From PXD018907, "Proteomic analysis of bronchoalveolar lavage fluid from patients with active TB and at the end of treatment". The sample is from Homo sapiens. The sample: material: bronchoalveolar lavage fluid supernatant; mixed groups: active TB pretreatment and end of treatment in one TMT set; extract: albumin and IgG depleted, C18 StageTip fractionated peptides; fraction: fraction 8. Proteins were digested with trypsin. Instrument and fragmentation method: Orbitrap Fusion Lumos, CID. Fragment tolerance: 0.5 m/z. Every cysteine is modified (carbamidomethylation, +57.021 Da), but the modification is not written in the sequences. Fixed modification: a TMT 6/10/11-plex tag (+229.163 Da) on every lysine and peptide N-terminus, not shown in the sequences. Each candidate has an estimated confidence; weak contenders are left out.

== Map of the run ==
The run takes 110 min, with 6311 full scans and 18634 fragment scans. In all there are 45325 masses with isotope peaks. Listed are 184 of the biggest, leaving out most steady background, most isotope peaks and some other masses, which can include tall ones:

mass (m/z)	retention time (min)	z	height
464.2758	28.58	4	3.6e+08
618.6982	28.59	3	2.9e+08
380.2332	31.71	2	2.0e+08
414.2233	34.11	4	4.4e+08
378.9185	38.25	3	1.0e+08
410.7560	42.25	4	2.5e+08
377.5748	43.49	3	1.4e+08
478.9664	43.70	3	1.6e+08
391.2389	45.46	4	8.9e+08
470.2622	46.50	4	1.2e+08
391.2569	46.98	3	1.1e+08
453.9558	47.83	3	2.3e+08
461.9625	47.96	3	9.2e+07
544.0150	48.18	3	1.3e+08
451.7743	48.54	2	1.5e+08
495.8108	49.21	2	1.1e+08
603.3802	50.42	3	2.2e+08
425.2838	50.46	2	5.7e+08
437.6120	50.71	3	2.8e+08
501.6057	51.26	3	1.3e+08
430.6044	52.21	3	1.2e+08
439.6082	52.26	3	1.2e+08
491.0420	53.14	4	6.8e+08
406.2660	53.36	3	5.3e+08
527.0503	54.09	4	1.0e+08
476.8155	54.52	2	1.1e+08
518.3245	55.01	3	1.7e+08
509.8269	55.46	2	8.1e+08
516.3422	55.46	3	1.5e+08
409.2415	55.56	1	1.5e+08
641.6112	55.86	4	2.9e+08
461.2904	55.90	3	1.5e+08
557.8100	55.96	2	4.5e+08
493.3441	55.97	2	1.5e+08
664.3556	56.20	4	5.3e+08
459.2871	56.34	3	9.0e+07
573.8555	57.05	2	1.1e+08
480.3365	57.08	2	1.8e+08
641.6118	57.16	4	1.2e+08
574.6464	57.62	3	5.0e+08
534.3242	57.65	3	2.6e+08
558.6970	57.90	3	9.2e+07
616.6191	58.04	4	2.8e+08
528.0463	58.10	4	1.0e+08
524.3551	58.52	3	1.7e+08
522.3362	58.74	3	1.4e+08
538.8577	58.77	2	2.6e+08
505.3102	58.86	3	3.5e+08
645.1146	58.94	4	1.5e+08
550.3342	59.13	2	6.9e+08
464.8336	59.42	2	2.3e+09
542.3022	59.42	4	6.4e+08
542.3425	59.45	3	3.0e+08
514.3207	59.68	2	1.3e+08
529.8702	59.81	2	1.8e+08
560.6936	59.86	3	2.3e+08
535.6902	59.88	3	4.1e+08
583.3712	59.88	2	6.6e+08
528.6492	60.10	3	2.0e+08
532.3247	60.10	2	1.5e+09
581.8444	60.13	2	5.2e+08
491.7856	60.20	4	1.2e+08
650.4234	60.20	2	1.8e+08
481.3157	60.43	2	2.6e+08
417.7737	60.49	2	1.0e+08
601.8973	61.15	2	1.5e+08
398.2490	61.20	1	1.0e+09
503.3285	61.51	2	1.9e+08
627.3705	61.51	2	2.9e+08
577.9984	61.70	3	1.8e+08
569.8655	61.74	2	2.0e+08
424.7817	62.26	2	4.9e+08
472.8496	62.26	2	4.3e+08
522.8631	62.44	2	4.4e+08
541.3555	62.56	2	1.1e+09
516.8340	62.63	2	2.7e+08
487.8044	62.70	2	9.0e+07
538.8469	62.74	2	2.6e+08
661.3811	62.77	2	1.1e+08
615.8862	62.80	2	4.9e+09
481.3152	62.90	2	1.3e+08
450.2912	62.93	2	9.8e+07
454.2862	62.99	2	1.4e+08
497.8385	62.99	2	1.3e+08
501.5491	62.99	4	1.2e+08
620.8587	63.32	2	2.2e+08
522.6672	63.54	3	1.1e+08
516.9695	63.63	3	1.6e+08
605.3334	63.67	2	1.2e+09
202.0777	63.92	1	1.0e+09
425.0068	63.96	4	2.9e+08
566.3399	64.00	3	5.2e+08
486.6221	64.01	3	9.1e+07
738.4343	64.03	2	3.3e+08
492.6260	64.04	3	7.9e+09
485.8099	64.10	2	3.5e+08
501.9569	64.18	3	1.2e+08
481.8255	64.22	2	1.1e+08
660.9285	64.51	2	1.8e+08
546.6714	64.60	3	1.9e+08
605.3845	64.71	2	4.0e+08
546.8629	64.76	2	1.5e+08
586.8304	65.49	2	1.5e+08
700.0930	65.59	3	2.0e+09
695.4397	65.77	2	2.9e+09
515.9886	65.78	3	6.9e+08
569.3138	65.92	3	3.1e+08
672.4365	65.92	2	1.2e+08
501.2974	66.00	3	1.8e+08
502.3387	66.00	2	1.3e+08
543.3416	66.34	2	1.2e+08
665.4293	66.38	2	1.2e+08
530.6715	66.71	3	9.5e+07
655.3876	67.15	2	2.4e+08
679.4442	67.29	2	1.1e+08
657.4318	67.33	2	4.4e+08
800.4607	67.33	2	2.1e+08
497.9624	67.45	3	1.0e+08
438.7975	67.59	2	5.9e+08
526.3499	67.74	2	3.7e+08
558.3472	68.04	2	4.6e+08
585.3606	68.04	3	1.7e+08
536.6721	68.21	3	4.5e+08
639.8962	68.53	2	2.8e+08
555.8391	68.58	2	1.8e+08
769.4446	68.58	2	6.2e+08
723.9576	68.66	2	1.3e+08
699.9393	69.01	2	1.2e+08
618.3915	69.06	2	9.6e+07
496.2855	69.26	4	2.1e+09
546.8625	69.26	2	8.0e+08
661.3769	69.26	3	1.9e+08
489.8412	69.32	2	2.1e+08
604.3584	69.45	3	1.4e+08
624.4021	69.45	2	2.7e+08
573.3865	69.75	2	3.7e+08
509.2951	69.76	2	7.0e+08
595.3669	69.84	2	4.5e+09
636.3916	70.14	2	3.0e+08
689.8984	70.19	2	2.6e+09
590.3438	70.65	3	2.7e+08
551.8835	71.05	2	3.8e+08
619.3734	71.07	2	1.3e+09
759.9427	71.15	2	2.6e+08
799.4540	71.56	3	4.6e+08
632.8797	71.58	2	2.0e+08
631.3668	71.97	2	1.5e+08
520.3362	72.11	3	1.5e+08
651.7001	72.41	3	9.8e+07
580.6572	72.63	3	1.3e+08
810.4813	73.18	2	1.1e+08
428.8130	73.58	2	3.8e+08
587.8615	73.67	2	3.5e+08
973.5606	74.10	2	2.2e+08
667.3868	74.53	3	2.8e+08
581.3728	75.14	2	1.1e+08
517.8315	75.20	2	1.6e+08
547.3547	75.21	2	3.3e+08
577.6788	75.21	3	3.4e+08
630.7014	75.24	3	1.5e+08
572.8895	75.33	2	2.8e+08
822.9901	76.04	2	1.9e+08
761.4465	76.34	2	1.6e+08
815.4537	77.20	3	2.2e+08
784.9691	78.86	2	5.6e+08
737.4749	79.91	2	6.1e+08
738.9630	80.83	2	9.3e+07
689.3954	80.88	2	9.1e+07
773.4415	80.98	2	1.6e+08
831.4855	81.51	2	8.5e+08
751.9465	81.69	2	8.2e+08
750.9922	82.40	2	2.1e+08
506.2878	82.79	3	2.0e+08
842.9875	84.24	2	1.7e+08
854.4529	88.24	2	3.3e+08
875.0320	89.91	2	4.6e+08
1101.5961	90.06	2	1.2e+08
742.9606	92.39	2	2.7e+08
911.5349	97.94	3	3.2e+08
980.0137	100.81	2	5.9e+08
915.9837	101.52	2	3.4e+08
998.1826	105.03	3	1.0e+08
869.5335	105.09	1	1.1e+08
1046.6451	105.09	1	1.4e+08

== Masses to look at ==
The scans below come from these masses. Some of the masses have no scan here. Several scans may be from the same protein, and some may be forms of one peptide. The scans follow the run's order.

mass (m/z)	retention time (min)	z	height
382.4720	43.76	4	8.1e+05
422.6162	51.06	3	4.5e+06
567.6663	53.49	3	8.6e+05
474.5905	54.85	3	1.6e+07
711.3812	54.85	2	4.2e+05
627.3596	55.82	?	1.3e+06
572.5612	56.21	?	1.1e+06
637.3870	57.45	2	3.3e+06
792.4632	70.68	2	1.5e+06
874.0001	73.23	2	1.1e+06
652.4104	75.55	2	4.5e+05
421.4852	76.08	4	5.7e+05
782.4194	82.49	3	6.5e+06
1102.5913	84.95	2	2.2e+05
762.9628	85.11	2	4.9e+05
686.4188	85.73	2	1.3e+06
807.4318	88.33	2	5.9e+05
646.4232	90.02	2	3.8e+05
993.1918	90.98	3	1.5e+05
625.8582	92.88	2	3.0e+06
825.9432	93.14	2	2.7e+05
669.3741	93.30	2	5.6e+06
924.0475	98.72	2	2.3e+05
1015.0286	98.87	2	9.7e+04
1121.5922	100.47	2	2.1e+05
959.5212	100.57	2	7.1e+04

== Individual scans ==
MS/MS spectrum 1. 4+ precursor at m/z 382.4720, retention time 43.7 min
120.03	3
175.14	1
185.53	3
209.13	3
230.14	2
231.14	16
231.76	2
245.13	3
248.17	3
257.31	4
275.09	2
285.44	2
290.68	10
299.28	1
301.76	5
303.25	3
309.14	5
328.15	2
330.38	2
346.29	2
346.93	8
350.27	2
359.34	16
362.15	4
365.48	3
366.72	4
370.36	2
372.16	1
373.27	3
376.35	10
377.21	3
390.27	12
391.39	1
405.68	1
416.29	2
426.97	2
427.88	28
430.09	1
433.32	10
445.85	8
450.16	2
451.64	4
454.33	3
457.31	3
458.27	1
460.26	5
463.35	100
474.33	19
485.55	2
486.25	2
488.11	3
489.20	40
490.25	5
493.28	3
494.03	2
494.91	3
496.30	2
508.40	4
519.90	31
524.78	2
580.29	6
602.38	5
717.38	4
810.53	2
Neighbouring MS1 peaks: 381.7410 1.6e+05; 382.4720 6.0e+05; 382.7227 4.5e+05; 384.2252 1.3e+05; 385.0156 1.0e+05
First choice: CVLAHHFGK
Estimated confidence: 99%
Fragment annotation:
120.03,F immonium
290.68,y3++
359.34,y4++ or y1-NH3
362.15,a1
376.35,y1
377.21,y1 13C
390.27,b1
391.39,b1 13C
427.88,y5++
433.32,y2
463.35,y6++
474.33,b6++
489.20,b2
490.25,b2 13C
519.90,y7++
580.29,y3
602.38,b3
717.38,y4

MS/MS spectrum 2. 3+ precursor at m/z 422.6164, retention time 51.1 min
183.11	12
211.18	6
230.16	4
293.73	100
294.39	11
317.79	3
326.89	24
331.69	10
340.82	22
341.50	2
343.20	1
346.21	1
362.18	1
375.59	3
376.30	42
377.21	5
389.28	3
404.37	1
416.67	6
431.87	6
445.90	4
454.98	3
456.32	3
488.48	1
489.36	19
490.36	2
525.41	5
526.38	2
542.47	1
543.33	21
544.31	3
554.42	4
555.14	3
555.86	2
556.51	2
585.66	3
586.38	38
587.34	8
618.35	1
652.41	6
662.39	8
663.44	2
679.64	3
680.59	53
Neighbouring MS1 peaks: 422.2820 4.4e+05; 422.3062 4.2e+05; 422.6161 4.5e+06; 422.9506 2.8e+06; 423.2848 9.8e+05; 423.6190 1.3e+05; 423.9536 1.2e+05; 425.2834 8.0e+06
First choice: ILSHPIK
Estimated confidence: 99%
Fragment annotation:
293.73,y3++
331.69,b4-H2O++
340.82,b4++
343.20,b1
376.30,y1
377.21,y1 13C
389.28,b5++
445.90,b6++
456.32,b2
489.36,y2
490.36,y2 13C
525.41,b3-H2O
526.38,b3-H2O 13C
543.33,b3
544.31,b3 13C
586.38,y3
587.34,y3 13C
662.39,b4-H2O
663.44,b4-H2O 13C
680.59,b4

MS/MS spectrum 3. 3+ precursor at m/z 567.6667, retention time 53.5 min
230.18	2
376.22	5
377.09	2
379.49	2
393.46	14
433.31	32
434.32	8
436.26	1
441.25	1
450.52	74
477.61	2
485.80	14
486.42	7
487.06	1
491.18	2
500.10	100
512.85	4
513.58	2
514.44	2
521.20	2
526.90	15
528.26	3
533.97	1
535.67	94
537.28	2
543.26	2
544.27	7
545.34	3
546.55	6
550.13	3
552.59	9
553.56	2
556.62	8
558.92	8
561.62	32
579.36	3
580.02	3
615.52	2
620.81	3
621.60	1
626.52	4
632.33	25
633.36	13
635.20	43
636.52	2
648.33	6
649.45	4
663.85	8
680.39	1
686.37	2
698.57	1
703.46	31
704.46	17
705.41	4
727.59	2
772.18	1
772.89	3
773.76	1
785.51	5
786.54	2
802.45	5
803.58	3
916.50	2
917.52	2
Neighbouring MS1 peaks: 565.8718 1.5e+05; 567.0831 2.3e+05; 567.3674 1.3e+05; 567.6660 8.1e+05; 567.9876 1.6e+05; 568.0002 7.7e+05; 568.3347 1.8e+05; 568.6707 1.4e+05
First choice: ISFAHNVAAQGK
Estimated confidence: 99%
Fragment annotation:
376.22,y1
377.09,y1 13C
393.46,b5++ or y6-NH3++
433.31,y2
434.32,y2 13C
450.52,b6++
500.10,b7++
535.67,b8++
544.27,y3-NH3
545.34,y3-NH3 13C
561.62,prec-H2O+++
632.33,y4
633.36,y4 13C
635.20,b10++
648.33,b4
663.85,b11++
686.37,y5-NH3
703.46,y5
704.46,y5 13C
785.51,b5
786.54,b5 13C
802.45,y6
803.58,y6 13C
916.50,y7

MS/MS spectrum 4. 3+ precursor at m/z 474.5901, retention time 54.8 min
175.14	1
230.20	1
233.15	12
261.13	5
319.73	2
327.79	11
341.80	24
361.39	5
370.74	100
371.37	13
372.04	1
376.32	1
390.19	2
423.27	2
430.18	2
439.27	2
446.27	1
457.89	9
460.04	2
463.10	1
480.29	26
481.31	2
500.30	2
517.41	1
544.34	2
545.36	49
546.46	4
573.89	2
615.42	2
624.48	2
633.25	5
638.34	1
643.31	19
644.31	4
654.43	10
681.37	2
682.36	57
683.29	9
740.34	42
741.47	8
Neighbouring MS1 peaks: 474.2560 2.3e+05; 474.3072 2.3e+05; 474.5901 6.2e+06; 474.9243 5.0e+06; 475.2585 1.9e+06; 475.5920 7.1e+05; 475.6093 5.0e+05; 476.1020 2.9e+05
First choice: MLAHPYGFTR
Estimated confidence: 99%
Fragment annotation:
341.80,b4++
370.74,y6++
439.27,y7++
480.29,y4
481.31,y4 13C
545.36,b3
546.46,b3 13C
573.89,b8++
615.42,b9-H2O++
643.31,y5
644.31,y5 13C
654.43,a4
682.36,b4
683.29,b4 13C
740.34,y6
741.47,y6 13C

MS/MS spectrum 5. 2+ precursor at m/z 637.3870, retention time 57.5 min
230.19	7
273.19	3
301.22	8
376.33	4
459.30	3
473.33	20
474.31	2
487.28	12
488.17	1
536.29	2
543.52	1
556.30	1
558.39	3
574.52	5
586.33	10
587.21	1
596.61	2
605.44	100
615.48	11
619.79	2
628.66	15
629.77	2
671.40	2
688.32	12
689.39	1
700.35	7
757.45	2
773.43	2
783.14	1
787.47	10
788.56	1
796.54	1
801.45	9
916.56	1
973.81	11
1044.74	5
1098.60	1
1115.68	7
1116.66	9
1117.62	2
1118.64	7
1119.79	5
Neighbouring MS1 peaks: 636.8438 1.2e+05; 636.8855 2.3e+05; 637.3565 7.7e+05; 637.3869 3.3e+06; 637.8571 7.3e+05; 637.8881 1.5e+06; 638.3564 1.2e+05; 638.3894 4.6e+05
First choice: AWVNTPK
Estimated confidence: 99%
Fragment annotation:
273.19,a1
301.22,b1
376.33,y1
459.30,a2
473.33,y2
474.31,y2 13C
487.28,b2
488.17,b2 13C
558.39,a3
574.52,y3
586.33,b3
587.21,b3 13C
628.66,prec-H2O++
688.32,y4
689.39,y4 13C
700.35,b4
773.43,a5
787.47,y5
788.56,y5 13C
801.45,b5

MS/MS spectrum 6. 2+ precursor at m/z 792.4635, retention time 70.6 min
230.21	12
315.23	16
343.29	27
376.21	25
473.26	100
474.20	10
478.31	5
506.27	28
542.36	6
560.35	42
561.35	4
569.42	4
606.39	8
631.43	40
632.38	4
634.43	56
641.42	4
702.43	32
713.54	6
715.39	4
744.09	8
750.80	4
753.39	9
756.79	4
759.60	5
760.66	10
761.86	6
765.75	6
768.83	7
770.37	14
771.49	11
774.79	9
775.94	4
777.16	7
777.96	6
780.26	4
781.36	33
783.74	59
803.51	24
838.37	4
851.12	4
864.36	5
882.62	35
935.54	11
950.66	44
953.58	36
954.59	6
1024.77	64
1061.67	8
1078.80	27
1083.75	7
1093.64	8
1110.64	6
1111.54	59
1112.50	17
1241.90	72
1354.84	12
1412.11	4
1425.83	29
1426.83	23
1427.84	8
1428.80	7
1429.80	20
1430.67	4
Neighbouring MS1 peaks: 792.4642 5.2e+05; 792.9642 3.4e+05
First choice: IYQFTAASPK
Estimated confidence: 99%
Fragment annotation:
315.23,a1
343.29,b1
376.21,y1
473.26,y2
474.20,y2 13C
478.31,a2
506.27,b2
542.36,y3-H2O
560.35,y3
561.35,y3 13C
606.39,a3
631.43,y4
632.38,y4 13C
634.43,b3
702.43,y5
753.39,a4
781.36,b4
783.74,prec-H2O++
803.51,y6
864.36,b5-H2O
882.62,b5
935.54,b6-H2O
950.66,y7
953.58,b6
954.59,b6 13C
1024.77,b7
1061.67,y8-NH3
1078.80,y8
1083.75,a8
1093.64,b8-H2O
1111.54,b8
1112.50,b8 13C
1241.90,y9

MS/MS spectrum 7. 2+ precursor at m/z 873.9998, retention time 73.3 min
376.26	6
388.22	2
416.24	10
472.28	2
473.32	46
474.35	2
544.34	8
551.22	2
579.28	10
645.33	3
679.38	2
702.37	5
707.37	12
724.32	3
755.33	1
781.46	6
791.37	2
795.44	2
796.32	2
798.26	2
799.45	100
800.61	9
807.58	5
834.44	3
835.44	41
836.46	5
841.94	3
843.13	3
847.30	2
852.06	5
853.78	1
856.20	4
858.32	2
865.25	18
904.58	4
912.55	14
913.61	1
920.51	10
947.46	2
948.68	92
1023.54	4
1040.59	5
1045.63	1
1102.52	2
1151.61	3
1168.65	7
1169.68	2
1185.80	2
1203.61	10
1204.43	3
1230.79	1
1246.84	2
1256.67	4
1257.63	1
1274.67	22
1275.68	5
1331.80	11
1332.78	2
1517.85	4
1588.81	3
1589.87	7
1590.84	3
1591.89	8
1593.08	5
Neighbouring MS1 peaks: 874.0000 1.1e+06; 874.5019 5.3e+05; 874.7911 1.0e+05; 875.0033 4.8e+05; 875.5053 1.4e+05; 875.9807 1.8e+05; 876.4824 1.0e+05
First choice: WYQQLPGTAPK
Estimated confidence: 99%
Fragment annotation:
376.26,y1
388.22,a1
416.24,b1
473.32,y2
474.35,y2 13C
544.34,y3
551.22,a2
579.28,b2
645.33,y4
679.38,a3
702.37,y5
707.37,b3
781.46,y6-H2O
799.45,y6
800.61,y6 13C
835.44,b4
836.46,b4 13C
865.25,prec-H2O++
912.55,y7
913.61,y7 13C
920.51,a5
948.68,b5
1023.54,y8-NH3
1040.59,y8
1045.63,b6
1102.52,b7
1151.61,y9-NH3
1168.65,y9
1169.68,y9 13C
1203.61,b8
1204.43,b8 13C
1256.67,b9-H2O
1274.67,b9
1275.68,b9 13C
1331.80,y10
1332.78,y10 13C

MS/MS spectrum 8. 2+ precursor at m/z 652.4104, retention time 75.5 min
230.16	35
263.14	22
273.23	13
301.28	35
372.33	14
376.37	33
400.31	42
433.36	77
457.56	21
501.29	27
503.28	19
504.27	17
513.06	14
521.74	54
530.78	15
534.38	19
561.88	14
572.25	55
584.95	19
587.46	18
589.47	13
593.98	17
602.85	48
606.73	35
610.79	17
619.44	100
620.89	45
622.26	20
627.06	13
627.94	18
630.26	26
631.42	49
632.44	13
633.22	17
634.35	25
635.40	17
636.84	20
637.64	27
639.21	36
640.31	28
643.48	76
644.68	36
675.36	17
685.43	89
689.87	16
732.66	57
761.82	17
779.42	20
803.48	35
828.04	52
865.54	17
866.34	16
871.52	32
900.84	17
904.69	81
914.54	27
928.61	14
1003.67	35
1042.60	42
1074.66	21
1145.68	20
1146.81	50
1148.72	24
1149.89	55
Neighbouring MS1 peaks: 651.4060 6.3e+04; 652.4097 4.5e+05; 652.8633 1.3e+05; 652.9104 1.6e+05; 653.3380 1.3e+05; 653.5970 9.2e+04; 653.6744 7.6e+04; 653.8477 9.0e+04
First choice: AVTALWGK
Estimated confidence: 99%
Fragment annotation:
273.23,a1
301.28,b1
372.33,a2
376.37,y1
400.31,b2
433.36,y2
501.29,b3
619.44,y3
643.48,prec-H2O++
685.43,b5
732.66,y4
803.48,y5
871.52,b6
904.69,y6
928.61,b7
1003.67,y7

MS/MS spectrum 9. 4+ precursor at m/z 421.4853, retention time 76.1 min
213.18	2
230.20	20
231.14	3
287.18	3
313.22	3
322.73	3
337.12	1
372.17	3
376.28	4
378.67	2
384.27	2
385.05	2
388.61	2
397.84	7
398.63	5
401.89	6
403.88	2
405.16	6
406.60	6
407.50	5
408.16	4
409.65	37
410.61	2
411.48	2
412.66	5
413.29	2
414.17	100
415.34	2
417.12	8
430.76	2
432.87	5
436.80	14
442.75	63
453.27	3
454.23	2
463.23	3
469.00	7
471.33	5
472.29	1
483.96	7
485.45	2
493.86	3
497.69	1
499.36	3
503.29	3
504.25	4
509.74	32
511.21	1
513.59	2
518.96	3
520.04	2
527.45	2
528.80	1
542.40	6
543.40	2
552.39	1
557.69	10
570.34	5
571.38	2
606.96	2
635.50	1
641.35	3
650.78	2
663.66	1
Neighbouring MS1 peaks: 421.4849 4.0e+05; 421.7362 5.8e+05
First choice: not identified

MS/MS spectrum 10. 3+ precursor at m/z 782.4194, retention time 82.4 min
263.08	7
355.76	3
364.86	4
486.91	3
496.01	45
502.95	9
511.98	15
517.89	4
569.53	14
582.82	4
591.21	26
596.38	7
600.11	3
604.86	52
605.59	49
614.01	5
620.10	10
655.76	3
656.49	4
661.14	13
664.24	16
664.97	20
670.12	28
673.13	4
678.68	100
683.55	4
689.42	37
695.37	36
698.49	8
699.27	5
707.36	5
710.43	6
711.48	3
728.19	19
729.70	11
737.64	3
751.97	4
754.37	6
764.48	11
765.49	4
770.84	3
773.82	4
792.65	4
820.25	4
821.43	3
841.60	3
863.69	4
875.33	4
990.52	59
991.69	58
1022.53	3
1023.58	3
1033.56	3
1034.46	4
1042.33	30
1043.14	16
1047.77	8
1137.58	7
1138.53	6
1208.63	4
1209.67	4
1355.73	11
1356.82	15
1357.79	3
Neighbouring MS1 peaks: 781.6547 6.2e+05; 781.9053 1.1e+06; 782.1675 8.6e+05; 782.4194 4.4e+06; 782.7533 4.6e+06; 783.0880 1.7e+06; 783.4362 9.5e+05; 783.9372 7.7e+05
First choice: LHNLNSNWFPEGSKPF
Estimated confidence: 99%
Fragment annotation:
263.08,y2
496.01,y7++
502.95,b7-H2O++
511.98,b7++
569.53,y8++
604.86,b8++
678.68,b9++
689.42,b4-H2O or y4-H2O
695.37,b14+++
764.48,y5
765.49,y5 13C
863.69,b13++
990.52,y7
1022.53,b7
1023.58,b7 13C
1042.33,b14++
1137.58,y8
1208.63,b8
1355.73,b9

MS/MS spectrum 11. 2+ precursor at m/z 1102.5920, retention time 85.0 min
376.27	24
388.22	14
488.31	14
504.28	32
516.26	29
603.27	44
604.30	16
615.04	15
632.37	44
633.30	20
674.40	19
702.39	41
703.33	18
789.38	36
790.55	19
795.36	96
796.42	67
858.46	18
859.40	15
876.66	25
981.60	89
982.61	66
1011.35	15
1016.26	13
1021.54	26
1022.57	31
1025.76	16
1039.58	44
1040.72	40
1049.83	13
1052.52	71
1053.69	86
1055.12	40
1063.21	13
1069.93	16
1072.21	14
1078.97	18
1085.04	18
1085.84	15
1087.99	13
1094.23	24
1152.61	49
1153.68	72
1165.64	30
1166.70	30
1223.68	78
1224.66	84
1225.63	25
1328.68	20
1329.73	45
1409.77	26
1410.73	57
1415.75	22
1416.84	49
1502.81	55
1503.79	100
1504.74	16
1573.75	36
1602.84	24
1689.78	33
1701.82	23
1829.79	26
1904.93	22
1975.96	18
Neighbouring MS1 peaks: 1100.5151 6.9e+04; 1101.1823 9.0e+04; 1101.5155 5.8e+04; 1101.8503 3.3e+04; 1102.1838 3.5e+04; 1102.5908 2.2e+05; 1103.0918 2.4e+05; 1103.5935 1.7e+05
First choice: ASQSVSSYLAWYQQK
Estimated confidence: 99%
Fragment annotation:
376.27,y1
388.22,b2
488.31,a3
504.28,y2
516.26,b3
603.27,b4
604.30,b4 13C
632.37,y3
633.30,y3 13C
674.40,a5
702.39,b5
703.33,b5 13C
789.38,b6
790.55,b6 13C
795.36,y4
858.46,b7-H2O
981.60,y5
982.61,y5 13C
1021.54,b8-H2O
1039.58,b8
1052.52,y6
1152.61,b9
1165.64,y7
1223.68,b10
1328.68,y8
1409.77,b11
1415.75,y9
1502.81,y10

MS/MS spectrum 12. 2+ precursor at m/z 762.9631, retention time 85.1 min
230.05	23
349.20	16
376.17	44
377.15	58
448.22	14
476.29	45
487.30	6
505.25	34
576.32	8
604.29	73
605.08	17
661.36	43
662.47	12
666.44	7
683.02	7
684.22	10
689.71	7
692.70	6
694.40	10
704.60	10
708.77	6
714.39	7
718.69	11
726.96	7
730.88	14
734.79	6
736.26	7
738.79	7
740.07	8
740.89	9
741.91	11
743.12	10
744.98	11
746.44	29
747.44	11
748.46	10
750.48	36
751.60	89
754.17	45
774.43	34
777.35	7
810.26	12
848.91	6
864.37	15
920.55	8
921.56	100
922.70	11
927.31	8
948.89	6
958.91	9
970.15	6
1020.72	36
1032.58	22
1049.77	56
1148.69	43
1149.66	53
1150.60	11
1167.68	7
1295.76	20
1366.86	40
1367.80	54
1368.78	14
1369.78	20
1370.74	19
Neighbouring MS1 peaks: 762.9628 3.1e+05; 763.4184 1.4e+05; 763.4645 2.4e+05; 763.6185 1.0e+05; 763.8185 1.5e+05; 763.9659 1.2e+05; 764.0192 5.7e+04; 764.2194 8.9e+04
First choice: FVQGIFVEK
Estimated confidence: 99%
Fragment annotation:
349.20,a1
376.17,y1
377.15,b1
448.22,a2
476.29,b2
487.30,y2-H2O
505.25,y2
576.32,a3
604.29,y3 or b3
661.36,b4
662.47,b4 13C
746.44,a5
751.60,y4
754.17,prec-H2O++
774.43,b5
864.37,y5
921.56,y6
922.70,y6 13C
1020.72,b7
1032.58,y7-NH3
1049.77,y7
1148.69,y8
1149.66,b8
1150.60,b8 13C

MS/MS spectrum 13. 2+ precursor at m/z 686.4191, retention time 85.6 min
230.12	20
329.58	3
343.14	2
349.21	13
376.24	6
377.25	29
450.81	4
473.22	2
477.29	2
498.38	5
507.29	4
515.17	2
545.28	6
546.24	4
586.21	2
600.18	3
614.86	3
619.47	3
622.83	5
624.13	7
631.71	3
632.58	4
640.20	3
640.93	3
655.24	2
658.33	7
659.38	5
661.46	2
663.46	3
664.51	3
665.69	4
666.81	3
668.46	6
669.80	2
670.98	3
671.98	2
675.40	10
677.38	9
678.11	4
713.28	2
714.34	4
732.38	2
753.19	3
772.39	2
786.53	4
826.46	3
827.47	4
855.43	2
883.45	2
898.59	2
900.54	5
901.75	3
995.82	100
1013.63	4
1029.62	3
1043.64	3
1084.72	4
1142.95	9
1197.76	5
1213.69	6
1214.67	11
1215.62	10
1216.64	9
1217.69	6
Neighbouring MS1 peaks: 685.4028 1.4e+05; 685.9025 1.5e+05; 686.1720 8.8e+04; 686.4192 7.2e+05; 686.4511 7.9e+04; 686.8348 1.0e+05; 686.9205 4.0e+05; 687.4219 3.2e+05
First choice: FPAIQNLALR
Estimated confidence: 99%
Fragment annotation:
349.21,a1
377.25,b1
545.28,b3
658.33,b4
677.38,prec-H2O++
714.34,y6
786.53,b5
827.47,y7
883.45,b6-NH3
898.59,y8
900.54,b6
995.82,y9
1013.63,b7
1084.72,b8
1197.76,b9

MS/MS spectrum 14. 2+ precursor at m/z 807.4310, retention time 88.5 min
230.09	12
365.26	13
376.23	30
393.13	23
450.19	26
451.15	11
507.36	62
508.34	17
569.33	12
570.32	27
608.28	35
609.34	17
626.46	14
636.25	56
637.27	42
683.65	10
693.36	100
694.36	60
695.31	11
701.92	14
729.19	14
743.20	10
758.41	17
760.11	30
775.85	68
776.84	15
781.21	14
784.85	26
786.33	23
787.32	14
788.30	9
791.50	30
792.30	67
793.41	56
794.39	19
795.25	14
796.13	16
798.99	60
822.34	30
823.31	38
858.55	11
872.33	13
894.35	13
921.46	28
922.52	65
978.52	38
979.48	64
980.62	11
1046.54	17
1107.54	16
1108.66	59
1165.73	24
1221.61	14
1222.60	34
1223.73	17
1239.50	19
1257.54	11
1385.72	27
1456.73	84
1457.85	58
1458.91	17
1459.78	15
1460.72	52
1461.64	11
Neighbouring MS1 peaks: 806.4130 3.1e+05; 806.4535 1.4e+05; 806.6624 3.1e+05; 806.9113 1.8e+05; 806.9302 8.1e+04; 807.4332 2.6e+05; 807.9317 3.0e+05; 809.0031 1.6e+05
First choice: YGWWVGEMK
Estimated confidence: 99%
Fragment annotation:
365.26,a1
376.23,y1
393.13,b1
450.19,b2
451.15,b2 13C
507.36,y2
508.34,y2 13C
608.28,a3
636.25,b3 or y3
693.36,y4
694.36,y4 13C
792.30,y5
822.34,b4
921.46,b5
978.52,y6
1107.54,b7
1221.61,y8

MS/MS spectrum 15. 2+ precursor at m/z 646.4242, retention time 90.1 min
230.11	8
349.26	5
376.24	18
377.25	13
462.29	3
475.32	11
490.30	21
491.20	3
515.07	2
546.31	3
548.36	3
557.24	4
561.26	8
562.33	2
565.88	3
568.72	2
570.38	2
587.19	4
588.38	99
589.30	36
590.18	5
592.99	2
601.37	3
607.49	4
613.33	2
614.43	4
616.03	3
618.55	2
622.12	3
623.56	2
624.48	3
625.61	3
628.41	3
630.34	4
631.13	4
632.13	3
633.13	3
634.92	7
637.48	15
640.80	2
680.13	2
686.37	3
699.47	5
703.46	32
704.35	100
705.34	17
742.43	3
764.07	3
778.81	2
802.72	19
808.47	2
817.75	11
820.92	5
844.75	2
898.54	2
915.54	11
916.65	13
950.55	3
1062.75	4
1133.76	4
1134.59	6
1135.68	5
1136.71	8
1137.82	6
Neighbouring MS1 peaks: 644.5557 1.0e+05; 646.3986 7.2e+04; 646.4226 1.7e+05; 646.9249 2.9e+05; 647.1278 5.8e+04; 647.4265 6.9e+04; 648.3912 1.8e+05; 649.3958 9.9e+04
First choice: FLVN(deam)LVK
Estimated confidence: 99%
Fragment annotation:
349.26,a1
376.24,y1
377.25,b1
462.29,a2
475.32,y2
490.30,b2
491.20,b2 13C
561.26,a3
570.38,y3-H2O
588.38,y3
637.48,prec-H2O++
703.46,y4
704.35,b4
705.34,b4 13C
915.54,y6
916.65,b6

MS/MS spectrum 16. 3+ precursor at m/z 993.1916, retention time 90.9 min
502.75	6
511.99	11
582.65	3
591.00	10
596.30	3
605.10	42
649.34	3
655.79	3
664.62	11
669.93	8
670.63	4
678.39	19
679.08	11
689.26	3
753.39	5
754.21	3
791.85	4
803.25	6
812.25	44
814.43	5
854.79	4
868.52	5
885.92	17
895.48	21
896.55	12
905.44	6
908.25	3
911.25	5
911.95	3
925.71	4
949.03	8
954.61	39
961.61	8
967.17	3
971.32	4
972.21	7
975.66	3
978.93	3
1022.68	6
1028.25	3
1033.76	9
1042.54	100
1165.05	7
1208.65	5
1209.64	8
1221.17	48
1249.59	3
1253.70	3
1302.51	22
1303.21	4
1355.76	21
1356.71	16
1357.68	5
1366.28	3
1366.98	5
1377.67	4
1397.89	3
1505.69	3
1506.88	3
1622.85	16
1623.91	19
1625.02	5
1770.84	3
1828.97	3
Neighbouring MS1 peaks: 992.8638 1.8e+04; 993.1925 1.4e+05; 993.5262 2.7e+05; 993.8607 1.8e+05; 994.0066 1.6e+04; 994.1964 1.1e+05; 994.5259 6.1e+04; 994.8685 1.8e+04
Against scan 10, the neutral mass is about 632.32 Da heavier. Shared peaks include that scan's b7, b7++, b8, b8++, b9, b9++ and b14++. Shifted by that mass, divided by the ion's charge: scan 10's y2 to 895.48 (y7 here), y7 to 1622.85 (y12 here), y7++ to 812.25 (y12++ here), y8++ to 885.92 (y13++ here).
First choice: LHNLNSNWFPEGSKPFIYQEV
Estimated confidence: 99%
Fragment annotation:
511.99,b7++
605.10,b8++
670.63,y9++
678.39,b9++
812.25,y12++
885.92,y13++
895.48,y7
896.55,y7 13C
954.61,b20+++
1022.68,b7
1042.54,b14++
1208.65,b8
1249.59,y19++
1302.51,b18++
1355.76,b9
1356.71,b9 13C
1366.28,b19++
1622.85,y12
1623.91,y12 13C

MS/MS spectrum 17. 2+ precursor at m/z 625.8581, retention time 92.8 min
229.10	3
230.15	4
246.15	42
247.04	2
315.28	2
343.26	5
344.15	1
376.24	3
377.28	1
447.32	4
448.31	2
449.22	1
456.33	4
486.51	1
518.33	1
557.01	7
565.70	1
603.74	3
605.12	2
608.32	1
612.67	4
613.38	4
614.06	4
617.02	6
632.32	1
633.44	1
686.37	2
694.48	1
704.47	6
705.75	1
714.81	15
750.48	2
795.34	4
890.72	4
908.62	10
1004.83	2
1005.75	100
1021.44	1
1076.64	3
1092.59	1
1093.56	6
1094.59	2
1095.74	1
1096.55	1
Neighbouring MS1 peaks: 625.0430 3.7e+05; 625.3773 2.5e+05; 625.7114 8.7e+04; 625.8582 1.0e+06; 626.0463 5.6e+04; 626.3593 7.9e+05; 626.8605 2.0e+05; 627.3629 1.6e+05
First choice: ILTFWDAR
Estimated confidence: 99%
Fragment annotation:
229.10,y2-NH3
246.15,y2
315.28,a1
343.26,b1
456.33,b2
617.02,prec-H2O++
704.47,b4
795.34,y6
890.72,b5
908.62,y7
1005.75,b6
1076.64,b7

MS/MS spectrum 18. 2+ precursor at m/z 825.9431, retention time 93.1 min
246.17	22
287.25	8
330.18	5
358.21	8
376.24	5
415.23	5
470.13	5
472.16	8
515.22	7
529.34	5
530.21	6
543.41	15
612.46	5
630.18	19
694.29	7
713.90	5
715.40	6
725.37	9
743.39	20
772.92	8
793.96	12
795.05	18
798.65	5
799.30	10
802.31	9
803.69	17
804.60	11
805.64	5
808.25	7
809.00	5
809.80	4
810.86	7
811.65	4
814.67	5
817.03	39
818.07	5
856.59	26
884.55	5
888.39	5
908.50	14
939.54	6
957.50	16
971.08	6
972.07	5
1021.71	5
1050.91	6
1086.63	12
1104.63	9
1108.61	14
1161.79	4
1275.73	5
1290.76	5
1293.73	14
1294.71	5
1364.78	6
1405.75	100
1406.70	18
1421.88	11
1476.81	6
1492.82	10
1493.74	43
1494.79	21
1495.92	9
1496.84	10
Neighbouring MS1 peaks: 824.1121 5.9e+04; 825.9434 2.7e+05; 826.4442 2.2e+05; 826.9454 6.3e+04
Against scan 17, this peptide measures about 400.17 Da heavier. Shared peaks include scan 17's y2 and y7. Moved by the same mass: scan 17's b1 to 743.39 (b7 here), b2 to 856.59 (b8 here), b4 to 1104.63 (b10 here), b5 to 1290.76 (b11 here), b6 to 1405.75 (b12 here).
First choice: GAGGASILTFWDAR
Estimated confidence: 99%
Fragment annotation:
246.17,y2
287.25,b1
330.18,a2
358.21,b2
415.23,b3
472.16,b4
515.22,a5
529.34,y4-H2O
530.21,y4-NH3
543.41,b5
612.46,b6-H2O
630.18,b6
694.29,y5
715.40,a7
725.37,b7-H2O
743.39,b7
817.03,prec-H2O++
856.59,b8
908.50,y7
939.54,b9-H2O
957.50,b9
1021.71,y8
1086.63,b10-H2O
1104.63,b10
1108.61,y9
1161.79,y10-H2O
1275.73,y12-H2O
1290.76,b11
1293.73,y12
1294.71,y12 13C
1364.78,y13
1405.75,b12
1406.70,b12 13C
1476.81,b13

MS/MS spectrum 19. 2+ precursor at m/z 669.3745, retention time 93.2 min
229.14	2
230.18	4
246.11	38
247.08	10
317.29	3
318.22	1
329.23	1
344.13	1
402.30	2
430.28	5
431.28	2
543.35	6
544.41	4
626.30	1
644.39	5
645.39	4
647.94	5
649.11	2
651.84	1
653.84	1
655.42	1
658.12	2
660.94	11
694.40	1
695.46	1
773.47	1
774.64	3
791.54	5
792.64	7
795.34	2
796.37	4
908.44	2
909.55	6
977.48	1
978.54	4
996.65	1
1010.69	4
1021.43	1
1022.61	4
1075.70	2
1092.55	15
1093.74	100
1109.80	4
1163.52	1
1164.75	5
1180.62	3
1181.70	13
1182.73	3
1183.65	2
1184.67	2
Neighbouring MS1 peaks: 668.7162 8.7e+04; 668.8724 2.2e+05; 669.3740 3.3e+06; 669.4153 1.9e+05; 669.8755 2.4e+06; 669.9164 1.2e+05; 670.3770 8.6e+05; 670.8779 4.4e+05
Relative to scan 17, the neutral mass is about 87.03 Da heavier. The peaks in common include scan 17's y2, y6 and y7. Moved by the same mass: that scan's b1 to 430.28 (b2 here), b2 to 543.35 (b3 here), b4 to 791.54 (b5 here), b6 to 1092.55 (b7 here).
First choice: SILTFWDAR
Estimated confidence: 99%
Fragment annotation:
229.14,y2-NH3
246.11,y2
317.29,b1
402.30,a2
430.28,b2
543.35,b3
644.39,b4
773.47,b5-H2O
791.54,b5
795.34,y6
908.44,y7
1092.55,b7

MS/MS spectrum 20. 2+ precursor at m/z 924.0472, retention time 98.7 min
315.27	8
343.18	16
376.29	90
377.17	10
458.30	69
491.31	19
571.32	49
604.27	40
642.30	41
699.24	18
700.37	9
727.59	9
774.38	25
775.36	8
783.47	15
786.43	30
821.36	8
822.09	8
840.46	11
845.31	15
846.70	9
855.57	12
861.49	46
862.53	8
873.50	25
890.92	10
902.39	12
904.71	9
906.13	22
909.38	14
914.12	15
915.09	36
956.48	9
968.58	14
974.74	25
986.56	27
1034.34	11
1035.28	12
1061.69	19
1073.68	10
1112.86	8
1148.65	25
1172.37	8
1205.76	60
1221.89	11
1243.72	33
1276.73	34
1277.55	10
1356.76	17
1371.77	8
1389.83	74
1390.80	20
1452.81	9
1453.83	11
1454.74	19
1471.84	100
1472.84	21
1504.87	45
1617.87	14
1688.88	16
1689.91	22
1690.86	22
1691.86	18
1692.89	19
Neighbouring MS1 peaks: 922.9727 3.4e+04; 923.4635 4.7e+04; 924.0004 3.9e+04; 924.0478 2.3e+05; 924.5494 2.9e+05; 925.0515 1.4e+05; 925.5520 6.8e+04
First choice: IDLAGSSLSGILDK
Estimated confidence: 99%
Fragment annotation:
315.27,a1
343.18,b1
376.29,y1
377.17,y1 13C
458.30,b2
491.31,y2
571.32,b3
604.27,y3
642.30,b4
774.38,y5
775.36,y5 13C
786.43,b6
855.57,b7-H2O
861.49,y6
862.53,y6 13C
873.50,b7
915.09,prec-H2O++
968.58,b8-H2O
974.74,y7
986.56,b8
1061.69,y8
1073.68,b9
1112.86,b10-H2O
1148.65,y9
1205.76,y10
1243.72,b11
1276.73,y11
1277.55,y11 13C
1356.76,b12
1371.77,y12-H2O
1389.83,y12
1390.80,y12 13C
1453.83,b13-H2O
1471.84,b13
1472.84,b13 13C
1504.87,y13

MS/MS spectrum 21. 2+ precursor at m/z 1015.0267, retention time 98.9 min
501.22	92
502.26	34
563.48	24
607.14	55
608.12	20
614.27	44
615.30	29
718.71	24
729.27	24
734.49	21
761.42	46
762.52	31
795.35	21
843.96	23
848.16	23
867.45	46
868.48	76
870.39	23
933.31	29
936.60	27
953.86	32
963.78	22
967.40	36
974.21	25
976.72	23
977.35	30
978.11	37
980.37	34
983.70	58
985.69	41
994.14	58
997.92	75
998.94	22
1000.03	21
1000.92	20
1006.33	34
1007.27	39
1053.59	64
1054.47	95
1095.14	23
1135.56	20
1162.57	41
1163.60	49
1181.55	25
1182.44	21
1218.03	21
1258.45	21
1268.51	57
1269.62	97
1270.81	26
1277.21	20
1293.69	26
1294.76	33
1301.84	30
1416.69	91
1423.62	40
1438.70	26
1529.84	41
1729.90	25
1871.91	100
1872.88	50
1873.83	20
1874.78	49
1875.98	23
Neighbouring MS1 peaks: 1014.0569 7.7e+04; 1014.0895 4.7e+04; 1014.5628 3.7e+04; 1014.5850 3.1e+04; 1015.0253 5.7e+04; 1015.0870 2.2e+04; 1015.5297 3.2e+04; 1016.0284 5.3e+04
First choice: AAELFSQWMESSGK
Estimated confidence: 99%
Fragment annotation:
501.22,b3
502.26,b3 13C
607.14,y4
608.12,y4 13C
614.27,b4
761.42,b5
848.16,b6
867.45,y6
976.72,b7
1006.33,prec-H2O++
1053.59,y7
1162.57,b8
1181.55,y8
1182.44,y8 13C
1268.51,y9
1293.69,b9

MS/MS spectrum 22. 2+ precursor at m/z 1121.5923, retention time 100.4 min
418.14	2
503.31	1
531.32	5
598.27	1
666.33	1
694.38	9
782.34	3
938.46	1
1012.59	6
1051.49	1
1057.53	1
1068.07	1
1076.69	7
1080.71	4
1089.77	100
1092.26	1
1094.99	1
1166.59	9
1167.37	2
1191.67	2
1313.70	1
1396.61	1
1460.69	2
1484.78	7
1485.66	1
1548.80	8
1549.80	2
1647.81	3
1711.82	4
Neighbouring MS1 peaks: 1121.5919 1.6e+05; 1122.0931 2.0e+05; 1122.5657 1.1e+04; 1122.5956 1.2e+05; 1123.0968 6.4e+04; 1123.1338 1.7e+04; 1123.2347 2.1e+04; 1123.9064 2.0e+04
First choice: TSIYPFLDFM(ox)PSPQVVR
Estimated confidence: 99%
Fragment annotation:
503.31,a3
531.32,b3
694.38,b4
782.34,y7
938.46,b6
1076.69,y9
1166.59,b8
1313.70,b9
1460.69,b10
1548.80,y13
1549.80,y13 13C
1711.82,y14

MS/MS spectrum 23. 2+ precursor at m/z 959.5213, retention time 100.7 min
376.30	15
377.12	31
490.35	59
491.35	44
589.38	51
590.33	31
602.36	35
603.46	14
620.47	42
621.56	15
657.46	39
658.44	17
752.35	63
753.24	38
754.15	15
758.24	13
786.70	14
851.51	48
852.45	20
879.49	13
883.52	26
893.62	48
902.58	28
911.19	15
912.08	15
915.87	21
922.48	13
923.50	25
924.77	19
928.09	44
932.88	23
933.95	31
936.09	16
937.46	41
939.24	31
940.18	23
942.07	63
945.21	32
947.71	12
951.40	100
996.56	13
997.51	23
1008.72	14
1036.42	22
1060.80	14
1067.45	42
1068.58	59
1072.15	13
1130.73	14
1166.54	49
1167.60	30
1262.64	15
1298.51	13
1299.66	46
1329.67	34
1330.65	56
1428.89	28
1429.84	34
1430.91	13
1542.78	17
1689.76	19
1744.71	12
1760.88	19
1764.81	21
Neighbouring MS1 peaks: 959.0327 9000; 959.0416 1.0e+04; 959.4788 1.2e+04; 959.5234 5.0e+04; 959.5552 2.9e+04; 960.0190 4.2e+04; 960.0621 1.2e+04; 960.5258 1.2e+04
First choice: FLVYVANFDEKD
Estimated confidence: 99%
Fragment annotation:
377.12,b1
490.35,b2
589.38,b3
602.36,y3-H2O
603.46,y3-H2O 13C
620.47,y3
621.56,y3 13C
752.35,b4
753.24,b4 13C
851.51,b5
852.45,b5 13C
922.48,b6
996.56,y6
1067.45,y7
1166.54,y8
1167.60,y8 13C
1329.67,y9
1428.89,y10

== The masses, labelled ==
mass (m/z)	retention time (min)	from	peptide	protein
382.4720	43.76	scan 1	CVLAHHFGK	HBB (or a close relative)
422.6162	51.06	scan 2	ILSHPIK	GDI2 (or a close relative)
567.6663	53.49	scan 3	ISFAHNVAAQGK	GDI2
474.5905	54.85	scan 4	MLAHPYGFTR	AMY1A (or a close relative)
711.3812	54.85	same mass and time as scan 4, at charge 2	MLAHPYGFTR	AMY1A (or a close relative)
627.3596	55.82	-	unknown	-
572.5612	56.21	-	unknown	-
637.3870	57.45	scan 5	AWVNTPK	PRDX1
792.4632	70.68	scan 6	IYQFTAASPK	SKAP2
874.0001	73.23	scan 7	WYQQLPGTAPK	IGLV1-47 (or a close relative)
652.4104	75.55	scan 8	AVTALWGK	HBB (or a close relative)
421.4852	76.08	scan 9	unknown	-
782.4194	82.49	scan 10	LHNLNSNWFPEGSKPF	AMY1A
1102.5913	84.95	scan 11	ASQSVSSYLAWYQQK	IGKV3D-11 (or a close relative)
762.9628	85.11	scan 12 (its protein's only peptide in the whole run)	FVQGIFVEK	RAP1B (or a close relative) (rests on one peptide)
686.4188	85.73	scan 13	FPAIQNLALR	CD14
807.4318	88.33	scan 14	YGWWVGEMK	SKAP2
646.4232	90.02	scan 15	FLVN(deam)LVK	AFM
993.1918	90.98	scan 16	LHNLNSNWFPEGSKPFIYQEV	AMY1A
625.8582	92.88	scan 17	ILTFWDAR	AMY1A (or a close relative)
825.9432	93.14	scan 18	GAGGASILTFWDAR	AMY1A (or a close relative)
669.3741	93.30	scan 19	SILTFWDAR	AMY1A (or a close relative)
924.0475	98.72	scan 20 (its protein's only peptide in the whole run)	IDLAGSSLSGILDK	SH3KBP1 (rests on one peptide)
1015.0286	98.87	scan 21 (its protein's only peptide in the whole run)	AAELFSQWMESSGK	ERAP2 (rests on one peptide)
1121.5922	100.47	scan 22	TSIYPFLDFM(ox)PSPQVVR	BTD
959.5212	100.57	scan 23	FLVYVANFDEKD	GDI2

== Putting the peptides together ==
- Scans 1 and 8: 2 peptides of Hemoglobin subunit beta (HBB, P68871). These scans cover residues 11-18 and 113-121 of its 147 residues.
- Scans 2, 3 and 23: 3 peptides of Rab GDP dissociation inhibitor beta (GDI2, P50395). These scans cover residues 143-154, 303-309 and 337-348 of its 445 residues. 1 of the peptides could also come from a close relative.
- Scans 4, 10, 16, 17, 18 and 19: 6 peptides of Alpha-amylase 1A (AMY1A, P0DUB6). These scans cover residues 229-249, 321-334 and 343-352 of its 511 residues. 4 of the peptides could also come from a close relative.
- Scans 6 and 14: 2 peptides of Src kinase-associated phosphoprotein 2 (SKAP2, O75563). These scans cover residues 196-205 and 334-342 of its 359 residues.